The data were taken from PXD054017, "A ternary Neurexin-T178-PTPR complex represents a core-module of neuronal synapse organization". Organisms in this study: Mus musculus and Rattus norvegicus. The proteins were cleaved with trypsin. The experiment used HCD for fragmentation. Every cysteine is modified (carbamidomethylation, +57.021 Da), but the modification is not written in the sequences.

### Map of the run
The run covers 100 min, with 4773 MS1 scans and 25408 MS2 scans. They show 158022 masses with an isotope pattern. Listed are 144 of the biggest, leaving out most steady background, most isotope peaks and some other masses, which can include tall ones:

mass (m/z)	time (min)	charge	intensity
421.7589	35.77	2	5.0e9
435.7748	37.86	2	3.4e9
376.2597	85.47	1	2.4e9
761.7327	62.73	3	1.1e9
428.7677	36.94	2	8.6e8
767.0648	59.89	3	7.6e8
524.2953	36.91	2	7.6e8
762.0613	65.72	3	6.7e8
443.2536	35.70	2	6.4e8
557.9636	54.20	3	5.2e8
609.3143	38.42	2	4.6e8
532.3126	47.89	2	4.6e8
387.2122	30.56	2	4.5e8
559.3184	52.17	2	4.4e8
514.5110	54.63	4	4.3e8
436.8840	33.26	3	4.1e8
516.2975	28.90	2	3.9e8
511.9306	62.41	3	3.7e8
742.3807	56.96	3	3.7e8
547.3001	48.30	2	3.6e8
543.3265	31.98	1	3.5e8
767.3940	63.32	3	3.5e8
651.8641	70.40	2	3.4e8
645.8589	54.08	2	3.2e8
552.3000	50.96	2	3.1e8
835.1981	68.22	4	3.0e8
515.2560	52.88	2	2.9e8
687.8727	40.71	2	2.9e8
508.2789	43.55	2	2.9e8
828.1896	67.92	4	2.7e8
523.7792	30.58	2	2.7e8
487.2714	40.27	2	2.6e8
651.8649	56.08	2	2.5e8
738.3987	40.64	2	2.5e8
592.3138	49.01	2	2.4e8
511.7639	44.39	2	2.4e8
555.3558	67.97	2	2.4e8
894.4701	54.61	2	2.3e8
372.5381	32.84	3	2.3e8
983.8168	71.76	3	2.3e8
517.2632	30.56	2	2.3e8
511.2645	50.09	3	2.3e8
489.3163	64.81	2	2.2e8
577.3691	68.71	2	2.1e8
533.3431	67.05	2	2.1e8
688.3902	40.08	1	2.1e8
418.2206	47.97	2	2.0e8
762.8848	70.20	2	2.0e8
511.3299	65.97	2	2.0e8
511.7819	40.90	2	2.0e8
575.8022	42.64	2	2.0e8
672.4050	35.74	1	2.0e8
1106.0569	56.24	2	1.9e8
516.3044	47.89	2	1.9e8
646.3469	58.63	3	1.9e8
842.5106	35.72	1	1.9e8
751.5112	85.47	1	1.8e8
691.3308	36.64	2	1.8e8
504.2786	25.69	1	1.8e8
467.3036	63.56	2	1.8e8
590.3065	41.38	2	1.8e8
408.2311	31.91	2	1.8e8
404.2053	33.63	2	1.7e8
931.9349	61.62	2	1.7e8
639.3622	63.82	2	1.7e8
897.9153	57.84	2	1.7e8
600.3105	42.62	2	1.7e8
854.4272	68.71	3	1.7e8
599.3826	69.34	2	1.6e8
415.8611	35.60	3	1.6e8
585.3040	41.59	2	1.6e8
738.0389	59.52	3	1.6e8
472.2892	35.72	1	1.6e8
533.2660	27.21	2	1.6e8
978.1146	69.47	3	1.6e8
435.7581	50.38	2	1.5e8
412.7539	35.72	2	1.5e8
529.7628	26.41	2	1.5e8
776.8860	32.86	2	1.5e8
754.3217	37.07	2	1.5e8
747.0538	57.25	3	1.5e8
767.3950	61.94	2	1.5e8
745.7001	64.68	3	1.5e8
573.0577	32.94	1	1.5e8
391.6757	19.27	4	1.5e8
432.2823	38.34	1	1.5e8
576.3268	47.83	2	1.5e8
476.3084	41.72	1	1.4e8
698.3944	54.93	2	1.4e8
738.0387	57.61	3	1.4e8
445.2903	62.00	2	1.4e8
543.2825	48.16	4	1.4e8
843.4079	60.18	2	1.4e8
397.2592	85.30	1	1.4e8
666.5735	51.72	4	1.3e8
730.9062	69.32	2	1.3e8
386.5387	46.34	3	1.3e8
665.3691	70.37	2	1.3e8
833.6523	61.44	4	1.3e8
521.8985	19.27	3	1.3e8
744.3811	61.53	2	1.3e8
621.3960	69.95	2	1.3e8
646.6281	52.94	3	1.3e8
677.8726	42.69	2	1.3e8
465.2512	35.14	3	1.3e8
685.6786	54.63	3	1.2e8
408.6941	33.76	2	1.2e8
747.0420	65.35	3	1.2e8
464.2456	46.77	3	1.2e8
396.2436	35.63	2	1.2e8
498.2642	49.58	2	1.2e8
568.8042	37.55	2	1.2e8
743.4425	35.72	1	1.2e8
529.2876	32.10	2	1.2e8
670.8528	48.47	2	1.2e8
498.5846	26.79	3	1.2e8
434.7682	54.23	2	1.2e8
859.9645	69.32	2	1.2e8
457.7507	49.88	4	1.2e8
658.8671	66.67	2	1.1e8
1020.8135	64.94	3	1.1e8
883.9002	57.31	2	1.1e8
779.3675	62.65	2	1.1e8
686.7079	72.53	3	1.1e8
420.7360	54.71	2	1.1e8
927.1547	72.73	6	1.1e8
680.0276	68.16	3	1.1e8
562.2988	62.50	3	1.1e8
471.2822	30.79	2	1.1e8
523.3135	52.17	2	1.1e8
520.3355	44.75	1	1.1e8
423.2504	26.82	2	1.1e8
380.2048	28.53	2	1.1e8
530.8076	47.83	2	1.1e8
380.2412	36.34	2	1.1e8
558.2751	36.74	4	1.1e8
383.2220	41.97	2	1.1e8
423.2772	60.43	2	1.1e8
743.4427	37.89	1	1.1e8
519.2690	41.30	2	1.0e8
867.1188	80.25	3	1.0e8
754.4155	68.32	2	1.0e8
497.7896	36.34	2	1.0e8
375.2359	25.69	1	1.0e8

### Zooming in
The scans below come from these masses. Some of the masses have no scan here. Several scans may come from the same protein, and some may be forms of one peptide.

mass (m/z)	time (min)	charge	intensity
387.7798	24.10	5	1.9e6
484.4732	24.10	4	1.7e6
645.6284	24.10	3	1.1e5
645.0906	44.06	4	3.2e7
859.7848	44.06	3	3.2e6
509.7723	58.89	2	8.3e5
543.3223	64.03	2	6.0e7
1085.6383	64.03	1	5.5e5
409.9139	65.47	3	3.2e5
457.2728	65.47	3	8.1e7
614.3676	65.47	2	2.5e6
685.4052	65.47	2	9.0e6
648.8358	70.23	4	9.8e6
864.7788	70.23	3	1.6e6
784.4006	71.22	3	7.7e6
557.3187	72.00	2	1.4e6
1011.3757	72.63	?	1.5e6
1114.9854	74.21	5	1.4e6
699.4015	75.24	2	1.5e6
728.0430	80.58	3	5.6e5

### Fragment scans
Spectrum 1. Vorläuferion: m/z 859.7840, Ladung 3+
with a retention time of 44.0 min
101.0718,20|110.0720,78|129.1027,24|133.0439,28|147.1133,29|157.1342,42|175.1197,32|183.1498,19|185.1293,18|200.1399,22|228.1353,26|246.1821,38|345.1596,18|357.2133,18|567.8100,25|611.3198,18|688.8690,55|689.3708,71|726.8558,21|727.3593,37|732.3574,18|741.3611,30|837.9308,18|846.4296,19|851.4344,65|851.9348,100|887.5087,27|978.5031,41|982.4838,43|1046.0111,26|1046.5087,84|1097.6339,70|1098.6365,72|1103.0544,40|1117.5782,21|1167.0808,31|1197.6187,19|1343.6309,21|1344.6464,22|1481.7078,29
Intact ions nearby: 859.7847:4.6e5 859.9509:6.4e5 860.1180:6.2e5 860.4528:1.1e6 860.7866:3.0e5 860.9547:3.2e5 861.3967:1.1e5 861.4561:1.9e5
Peak labels:
110.0720  Imm-H
1098.6365  y10 isotope
1097.6339  y10
982.4838  b9-H2O
157.1342  a2
246.1821  y2
147.1133  y1
133.0439  Imm-C(cam)
1046.0111  b19 2+
129.1027  y1-H2O
1343.6309  b12
101.0718  Imm-Q
345.1596  b3
357.2133  y3-NH3
611.3198  internal PLSANQ
185.1293  b2
Shortlist:
* ALCAEADRLQQSHPLSANQIQVK (90%)

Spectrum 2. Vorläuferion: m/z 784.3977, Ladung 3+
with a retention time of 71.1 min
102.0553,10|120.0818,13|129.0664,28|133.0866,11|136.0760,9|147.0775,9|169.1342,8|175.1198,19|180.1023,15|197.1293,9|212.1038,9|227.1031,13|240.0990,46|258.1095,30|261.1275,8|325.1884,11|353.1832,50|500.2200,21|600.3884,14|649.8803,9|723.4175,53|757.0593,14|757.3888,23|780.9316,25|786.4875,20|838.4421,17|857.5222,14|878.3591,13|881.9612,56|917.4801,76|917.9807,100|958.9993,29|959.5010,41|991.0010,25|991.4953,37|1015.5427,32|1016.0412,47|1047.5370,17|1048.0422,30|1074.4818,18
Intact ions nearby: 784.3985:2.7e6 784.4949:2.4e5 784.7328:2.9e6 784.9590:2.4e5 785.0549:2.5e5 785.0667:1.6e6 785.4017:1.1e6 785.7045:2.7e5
Peak labels:
917.9807  y17 2+ isotope
917.4801  y17 2+
881.9612  y16 2+
723.4175  y13 2+
353.1832  b3-H2O
1016.0412  y19-CH4SO 2+ isotope
240.0990  b2-H2O
959.5010  y18-CH4SO 2+ isotope
991.4953  y18 2+ isotope
1015.5427  y19-CH4SO 2+
1048.0422  y19 2+ isotope
258.1095  b2
958.9993  y18-CH4SO 2+
991.0010  y18 2+
780.9316  y14 2+
500.2200  b4-H2O
786.4875  y7
175.1198  y1
1047.5370  y19 2+
838.4421  y15 2+
600.3884  y5
857.5222  y8
120.0818  Imm-F
102.0553  a1
649.8803  y12 2+
261.1275  internal LM[Oxidation]
Shortlist:
* EQLM[Oxidation]ASDDFGRDLASVQALLR (99%)

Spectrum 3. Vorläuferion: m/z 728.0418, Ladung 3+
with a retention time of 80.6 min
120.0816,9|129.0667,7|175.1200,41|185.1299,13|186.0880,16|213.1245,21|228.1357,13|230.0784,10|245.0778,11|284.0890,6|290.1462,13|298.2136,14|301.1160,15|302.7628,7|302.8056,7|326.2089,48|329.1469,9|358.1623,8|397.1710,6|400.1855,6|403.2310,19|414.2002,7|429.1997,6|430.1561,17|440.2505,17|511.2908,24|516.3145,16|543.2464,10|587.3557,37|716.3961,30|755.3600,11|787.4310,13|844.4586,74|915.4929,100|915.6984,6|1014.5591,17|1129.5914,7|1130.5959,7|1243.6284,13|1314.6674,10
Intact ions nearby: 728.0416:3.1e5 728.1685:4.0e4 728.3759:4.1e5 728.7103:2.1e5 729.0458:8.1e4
Peak labels:
915.4929  y9
844.4586  y8
326.2089  b3
175.1200  y1
587.3557  y5
716.3961  y6
511.2908  b5
213.1245  b2
403.2310  y3
440.2505  b4
430.1561  internal NADE
1014.5591  y10
516.3145  y4
186.0880  internal NA
301.1160  internal NAD
298.2136  a3
290.1462  y2
185.1299  a2
228.1357  internal IN
1243.6284  y12
787.4310  y7
755.3600  b7
245.0778  internal DE
1314.6674  y13
230.0784  internal ND
329.1469  internal NDV
358.1623  internal DEL
1130.5959  y11 isotope
1129.5914  y11
129.0667  internal AG
414.2002  internal INAD
400.1855  internal ANDV
429.1997  internal ADEL
Shortlist:
* [Formyl]-ALINADELANDVAGAEALLDR (85%)

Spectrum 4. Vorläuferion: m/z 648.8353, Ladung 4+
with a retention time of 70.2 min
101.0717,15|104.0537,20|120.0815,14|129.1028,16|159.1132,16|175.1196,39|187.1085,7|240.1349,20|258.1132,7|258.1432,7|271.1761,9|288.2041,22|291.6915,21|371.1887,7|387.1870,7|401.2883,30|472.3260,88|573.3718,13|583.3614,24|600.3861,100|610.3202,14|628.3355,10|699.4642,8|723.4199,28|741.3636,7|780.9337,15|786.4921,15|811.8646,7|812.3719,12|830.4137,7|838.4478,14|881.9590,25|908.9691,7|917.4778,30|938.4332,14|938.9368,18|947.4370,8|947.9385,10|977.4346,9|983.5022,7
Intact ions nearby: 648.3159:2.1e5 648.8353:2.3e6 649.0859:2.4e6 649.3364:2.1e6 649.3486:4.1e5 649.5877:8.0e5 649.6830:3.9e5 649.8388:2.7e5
Compared with scan 2, this peptide measures about 241.14 Da heavier. Shared peaks include scan 2's y1, y5, y7, y13 2+, y14 2+, y15 2+, y16 2+ and y17 2+.
Peak labels:
600.3861  y5
472.3260  y4
175.1196  y1
401.2883  y3
917.4778  y17 2+
723.4199  y13 2+
881.9590  y16 2+
583.3614  y5-NH3
288.2041  y2
240.1349  b2-H2O
104.0537  Imm-M
938.9368  b17-NH3 2+
159.1132  internal SV-CO
780.9337  y14 2+
101.0717  Imm-Q
786.4921  y7
120.0815  Imm-F
838.4478  y15 2+
938.4332  b17-H2O 2+
610.3202  b5-H2O
812.3719  b14 2+ isotope
947.9385  b17 2+ isotope
628.3355  b5
271.1761  y2-NH3
699.4642  y6
947.4370  b17 2+
187.1085  internal SV
741.3636  b6-H2O
387.1870  b3
830.4137  b7
258.1432  b2
371.1887  b6-H2O 2+
908.9691  y17-NH3 2+
811.8646  b14 2+
Shortlist:
* EKEQLMASDDFGRDLASVQALLR (99%)

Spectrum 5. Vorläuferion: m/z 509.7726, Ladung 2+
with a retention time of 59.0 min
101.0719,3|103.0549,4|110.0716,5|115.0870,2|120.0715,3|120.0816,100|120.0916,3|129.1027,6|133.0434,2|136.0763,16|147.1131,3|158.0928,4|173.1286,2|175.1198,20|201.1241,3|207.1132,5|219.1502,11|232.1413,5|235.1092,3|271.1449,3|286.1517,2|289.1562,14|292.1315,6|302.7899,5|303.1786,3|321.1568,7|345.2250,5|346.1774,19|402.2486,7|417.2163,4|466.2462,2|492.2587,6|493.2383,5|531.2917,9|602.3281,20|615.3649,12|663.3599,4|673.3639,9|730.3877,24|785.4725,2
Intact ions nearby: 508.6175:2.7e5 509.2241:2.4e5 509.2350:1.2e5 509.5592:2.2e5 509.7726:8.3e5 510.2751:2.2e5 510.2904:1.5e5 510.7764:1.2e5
Peak labels:
120.0816  Imm-F
730.3877  y7
175.1198  y1
602.3281  y5
346.1774  b3
289.1562  b2
531.2917  y4
673.3639  y6
402.2486  y3
158.0928  y1-NH3
417.2163  b4
271.1449  b2-H2O
101.0719  Imm-Q
303.1786  y2
286.1517  y2-NH3
Shortlist:
* [Formyl]-LFGAAEVQR (85%)

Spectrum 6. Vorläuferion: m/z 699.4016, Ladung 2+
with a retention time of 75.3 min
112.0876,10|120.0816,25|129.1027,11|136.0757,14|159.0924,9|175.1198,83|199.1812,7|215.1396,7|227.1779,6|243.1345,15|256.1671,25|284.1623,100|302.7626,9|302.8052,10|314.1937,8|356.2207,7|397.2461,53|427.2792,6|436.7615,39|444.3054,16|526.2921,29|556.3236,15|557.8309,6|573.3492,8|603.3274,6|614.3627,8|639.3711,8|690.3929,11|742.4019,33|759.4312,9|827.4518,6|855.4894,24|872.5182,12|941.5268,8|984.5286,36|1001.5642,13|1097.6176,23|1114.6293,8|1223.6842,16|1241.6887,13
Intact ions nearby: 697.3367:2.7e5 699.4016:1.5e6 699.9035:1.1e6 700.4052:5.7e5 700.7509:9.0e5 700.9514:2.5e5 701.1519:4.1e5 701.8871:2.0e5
Peak labels:
284.1623  b3
175.1198  y1
397.2461  b4
436.7615  y6 2+
984.5286  y7-NH3
742.4019  y5-NH3
526.2921  b5
256.1671  a3
855.4894  y6-NH3
1097.6176  y8-NH3
444.3054  y3
1223.6842  b10
556.3236  y4-NH3
243.1345  internal LE
1001.5642  y7
872.5182  y6
690.3929  parent-H2O 2+
112.0876  Imm-R-NH3
159.0924  Imm-W
759.4312  y5
614.3627  y9 2+
1114.6293  y8
314.1937  y2-NH3
639.3711  b6
573.3492  y4
356.2207  internal LLE
215.1396  internal LE-CO
199.1812  internal LL-CO
227.1779  internal LL
427.2792  y3-NH3
557.8309  y8 2+
Shortlist:
* [Formyl]-AALLELWELRR (90%)

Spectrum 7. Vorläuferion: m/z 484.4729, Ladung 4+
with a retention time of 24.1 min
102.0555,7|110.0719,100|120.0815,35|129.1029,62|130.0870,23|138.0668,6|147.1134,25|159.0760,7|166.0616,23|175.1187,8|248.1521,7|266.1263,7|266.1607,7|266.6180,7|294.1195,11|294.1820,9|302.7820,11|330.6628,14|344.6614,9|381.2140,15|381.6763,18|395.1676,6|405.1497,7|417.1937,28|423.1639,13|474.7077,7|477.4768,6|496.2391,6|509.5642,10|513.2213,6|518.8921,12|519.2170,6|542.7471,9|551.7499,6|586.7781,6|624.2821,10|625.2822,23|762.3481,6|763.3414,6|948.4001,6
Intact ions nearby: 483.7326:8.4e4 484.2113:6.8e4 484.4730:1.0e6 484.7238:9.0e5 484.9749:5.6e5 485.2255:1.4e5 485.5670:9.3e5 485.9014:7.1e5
Peak labels:
110.0719  Imm-H
129.1029  y1-H2O
120.0815  Imm-F
417.1937  y7 2+
147.1134  y1
130.0870  y1-NH3
625.2822  y5
166.0616  b1
381.6763  y6 2+
381.2140  y3
423.1639  b3
518.8921  b13 3+
294.1195  b2
624.2821  y11 2+
542.7471  b9-H2O 2+
294.1820  y2
344.6614  b5 2+
266.1263  a2
266.1607  internal HK
474.7077  y8 2+
102.0555  Imm-E
405.1497  b3-H2O
551.7499  b9 2+
395.1676  a3
948.4001  y8
496.2391  y4
762.3481  y6
138.0668  a1
Shortlist:
* [Formyl]-HQEHKGEIDAHEDSFK (85%)
* HQEHK[Formyl]GEIDAHEDSFK (5%)
Positional isomers that this scan does not fully resolve.

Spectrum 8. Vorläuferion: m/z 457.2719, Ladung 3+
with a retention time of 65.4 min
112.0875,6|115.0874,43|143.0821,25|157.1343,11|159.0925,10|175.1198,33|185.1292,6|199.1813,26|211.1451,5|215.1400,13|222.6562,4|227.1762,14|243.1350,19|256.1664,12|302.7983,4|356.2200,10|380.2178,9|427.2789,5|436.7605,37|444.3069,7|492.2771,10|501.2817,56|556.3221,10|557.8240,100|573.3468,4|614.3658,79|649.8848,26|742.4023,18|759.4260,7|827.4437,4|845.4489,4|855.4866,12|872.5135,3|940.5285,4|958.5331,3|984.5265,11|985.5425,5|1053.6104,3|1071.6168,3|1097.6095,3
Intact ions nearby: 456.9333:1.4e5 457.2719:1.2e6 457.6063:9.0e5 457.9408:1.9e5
Relative to scan 6, this peptide measures about 27.99 Da lighter. Shared peaks include that scan's y1, y3, y4, y5, y6, y6 2+, y8 2+ and y9 2+. Moved by the same mass: scan 6's b3 to 256.1664.
Peak labels:
557.8240  y8 2+
614.3658  y9 2+
501.2817  y7 2+
115.0874  a2
436.7605  y6 2+
175.1198  y1
199.1813  internal LL-CO
649.8848  y10 2+
143.0821  b2
243.1350  internal LE
742.4023  y5-NH3
227.1762  internal LL
215.1400  internal LE-CO
256.1664  b3
855.4866  y6-NH3
984.5265  y7-NH3
157.1343  internal AL-CO
492.2771  y7-H2O 2+
556.3221  y4-NH3
356.2200  internal LLE
159.0925  Imm-W
380.2178  y5 2+
444.3069  y3
759.4260  y5
112.0875  Imm-R-NH3
185.1292  internal AL
427.2789  y3-NH3
573.3468  y4
222.6562  y3 2+
872.5135  y6
1097.6095  y8-NH3
Shortlist:
* AALLELWELRR (99%)

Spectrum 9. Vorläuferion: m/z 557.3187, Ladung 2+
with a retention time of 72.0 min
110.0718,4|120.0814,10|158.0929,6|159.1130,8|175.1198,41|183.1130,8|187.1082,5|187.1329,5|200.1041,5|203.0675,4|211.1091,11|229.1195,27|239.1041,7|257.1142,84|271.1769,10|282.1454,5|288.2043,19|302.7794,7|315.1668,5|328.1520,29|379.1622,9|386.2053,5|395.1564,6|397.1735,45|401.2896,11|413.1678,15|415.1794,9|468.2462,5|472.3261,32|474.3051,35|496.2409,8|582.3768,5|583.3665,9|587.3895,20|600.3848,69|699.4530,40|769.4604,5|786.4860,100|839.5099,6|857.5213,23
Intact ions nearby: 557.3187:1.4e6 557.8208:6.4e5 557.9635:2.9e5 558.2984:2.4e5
Against scan 4, the neutral mass is about 1478.69 Da lighter. Shared peaks include that scan's y1, y2, y3, y4, y5, y6 and y7.
Peak labels:
786.4860  y7
257.1142  b2
600.3848  y5
397.1735  b4-H2O
175.1198  y1
699.4530  y6
472.3261  y4
328.1520  b3
229.1195  a2
857.5213  y8
288.2043  y2
401.2896  y3
271.1769  y2-NH3
415.1794  b4
496.2409  b5-H2O
159.1130  internal SV-CO
239.1041  b2-H2O
839.5099  y8-H2O
158.0929  y1-NH3
315.1668  internal SVQ
200.1041  internal QA
187.1082  internal SV
769.4604  y7-NH3
386.2053  internal ASVQ
Shortlist:
* [Formyl]-DLASVQALLR (90%)

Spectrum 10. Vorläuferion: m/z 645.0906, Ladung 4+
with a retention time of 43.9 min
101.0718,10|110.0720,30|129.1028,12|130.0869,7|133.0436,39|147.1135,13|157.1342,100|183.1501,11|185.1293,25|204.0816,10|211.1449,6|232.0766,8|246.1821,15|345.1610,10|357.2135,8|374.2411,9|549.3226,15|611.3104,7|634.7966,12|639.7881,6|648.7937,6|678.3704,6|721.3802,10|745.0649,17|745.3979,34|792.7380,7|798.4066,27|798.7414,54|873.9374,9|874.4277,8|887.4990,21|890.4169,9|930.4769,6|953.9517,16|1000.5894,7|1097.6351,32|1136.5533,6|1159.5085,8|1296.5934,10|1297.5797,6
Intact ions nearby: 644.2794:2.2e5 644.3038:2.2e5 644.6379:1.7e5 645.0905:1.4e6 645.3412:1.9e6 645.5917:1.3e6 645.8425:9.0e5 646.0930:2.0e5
Same neutral mass as scan 1, in a different charge state and at about the same time. Shared peaks include scan 1's b2, b3, y1, y2 and y10.
Peak labels:
157.1342  a2
798.7414  y21 3+ isotope
133.0436  Imm-C(cam)
745.3979  y20 3+ isotope
1097.6351  y10
110.0720  Imm-H
798.4066  y21 3+
185.1293  b2
887.4990  y8
745.0649  y20 3+
549.3226  y10 2+
246.1821  y2
147.1135  y1
129.1028  y1-H2O
183.1501  internal PL-CO
721.3802  y19 3+
101.0718  Imm-Q
345.1610  b3
204.0816  internal CA-CO
374.2411  y3
232.0766  internal CA
357.2135  y3-NH3
130.0869  y1-NH3
1000.5894  y9
678.3704  y18 3+
211.1449  internal PL
Shortlist:
* ALCAEADRLQQSHPLSANQIQVK (90%)

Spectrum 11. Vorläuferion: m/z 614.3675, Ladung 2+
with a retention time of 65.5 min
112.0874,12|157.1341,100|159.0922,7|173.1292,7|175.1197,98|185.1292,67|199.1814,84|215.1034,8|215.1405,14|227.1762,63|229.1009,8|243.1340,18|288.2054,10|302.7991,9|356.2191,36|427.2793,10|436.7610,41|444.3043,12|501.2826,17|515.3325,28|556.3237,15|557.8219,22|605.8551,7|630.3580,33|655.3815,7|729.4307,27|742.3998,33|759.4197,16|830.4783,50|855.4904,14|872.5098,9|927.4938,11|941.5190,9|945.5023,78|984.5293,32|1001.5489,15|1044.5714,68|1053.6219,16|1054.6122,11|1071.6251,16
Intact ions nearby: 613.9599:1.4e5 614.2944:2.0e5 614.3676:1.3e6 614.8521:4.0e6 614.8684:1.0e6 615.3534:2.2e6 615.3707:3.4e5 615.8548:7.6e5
Against scan 8, the neutral mass is about 142.07 Da lighter. The two peak together, so the shorter may have broken off the longer in the ion source. Shared peaks include scan 8's y1, y3, y5, y6, y6 2+, y7 2+ and y8 2+.
Peak labels:
175.1197  y1
199.1814  a2
227.1762  b2
436.7610  y6 2+
356.2191  b3
742.3998  y5-NH3
984.5293  y7-NH3
557.8219  y8 2+
243.1340  internal LE
501.2826  y7 2+
759.4197  y5
1053.6219  b8
1001.5489  y7
556.3237  y4-NH3
855.4904  y6-NH3
215.1405  internal LE-CO
112.0874  Imm-R-NH3
444.3043  y3
427.2793  y3-NH3
872.5098  y6
605.8551  parent-NH3 2+
159.0922  Imm-W
655.3815  b5
Shortlist:
* LLELWELRR (99%)

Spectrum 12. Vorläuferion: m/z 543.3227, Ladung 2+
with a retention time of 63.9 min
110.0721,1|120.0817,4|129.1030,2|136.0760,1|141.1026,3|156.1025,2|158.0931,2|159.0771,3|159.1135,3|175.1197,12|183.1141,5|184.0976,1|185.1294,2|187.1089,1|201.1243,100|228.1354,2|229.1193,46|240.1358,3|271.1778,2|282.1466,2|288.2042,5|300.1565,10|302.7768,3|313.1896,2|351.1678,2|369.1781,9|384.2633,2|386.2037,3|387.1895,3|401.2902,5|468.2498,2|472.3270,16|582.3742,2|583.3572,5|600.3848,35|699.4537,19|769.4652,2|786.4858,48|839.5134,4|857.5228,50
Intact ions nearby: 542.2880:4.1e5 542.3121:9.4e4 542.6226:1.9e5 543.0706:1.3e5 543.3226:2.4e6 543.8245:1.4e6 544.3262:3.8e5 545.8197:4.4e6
Relative to scan 9, this peptide measures about 27.99 Da lighter. Recurring here: scan 9's y1, y2, y3, y4, y5, y6, y7 and y8. Shifted by that mass: that scan's b2 to 229.1193, b3 to 300.1565, b4 to 387.1895.
Peak labels:
201.1243  a2
857.5228  y8
786.4858  y7
229.1193  b2
600.3848  y5
699.4537  y6
472.3270  y4
175.1197  y1
300.1565  b3
369.1781  b4-H2O
288.2042  y2
583.3572  y5-NH3
401.2902  y3
839.5134  y8-H2O
386.2037  internal ASVQ
159.0771  internal AS
159.1135  internal SV-CO
387.1895  b4
228.1354  internal VQ
158.0931  y1-NH3
185.1294  internal LA
271.1778  y2-NH3
384.2633  y3-NH3
769.4652  y7-NH3
282.1466  b3-H2O
468.2498  b5-H2O
313.1896  internal QAL
187.1089  internal SV
Shortlist:
* DLASVQALLR (99%)

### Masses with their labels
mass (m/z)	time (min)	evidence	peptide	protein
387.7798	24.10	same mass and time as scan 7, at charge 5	[Formyl]-HQEHKGEIDAHEDSFK (site uncertain)	Sptan1
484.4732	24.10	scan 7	[Formyl]-HQEHKGEIDAHEDSFK (site uncertain)	Sptan1
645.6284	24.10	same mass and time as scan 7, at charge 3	[Formyl]-HQEHKGEIDAHEDSFK (site uncertain)	Sptan1
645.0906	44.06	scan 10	ALCAEADRLQQSHPLSANQIQVK	Sptan1
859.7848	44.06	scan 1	ALCAEADRLQQSHPLSANQIQVK	Sptan1
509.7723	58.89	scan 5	[Formyl]-LFGAAEVQR	Sptan1
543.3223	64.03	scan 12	DLASVQALLR	Sptan1
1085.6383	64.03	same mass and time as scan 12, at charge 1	DLASVQALLR	Sptan1
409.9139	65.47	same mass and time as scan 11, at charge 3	LLELWELRR	Sptan1
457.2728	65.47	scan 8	AALLELWELRR	Sptan1
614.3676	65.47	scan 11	LLELWELRR	Sptan1
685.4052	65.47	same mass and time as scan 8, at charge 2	AALLELWELRR	Sptan1
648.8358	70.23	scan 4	EKEQLMASDDFGRDLASVQALLR	Sptan1
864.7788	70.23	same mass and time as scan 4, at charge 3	EKEQLMASDDFGRDLASVQALLR	Sptan1
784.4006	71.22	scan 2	EQLM[Oxidation]ASDDFGRDLASVQALLR	Sptan1
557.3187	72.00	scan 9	[Formyl]-DLASVQALLR	Sptan1
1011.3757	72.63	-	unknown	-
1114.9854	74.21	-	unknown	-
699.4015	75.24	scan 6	[Formyl]-AALLELWELRR	Sptan1
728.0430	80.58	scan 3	[Formyl]-ALINADELANDVAGAEALLDR	Sptan1

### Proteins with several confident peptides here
- Scans 1, 2, 3, 4, 5, 6, 7, 8, 9, 10, 11 and 12: 9 peptides of Spectrin alpha chain, non-erythrocytic 1 (Sptan1, P16086, Rattus norvegicus). These scans cover residues 251-259, 273-295, 313-335, 382-418 and 450-460 of its 2472 residues.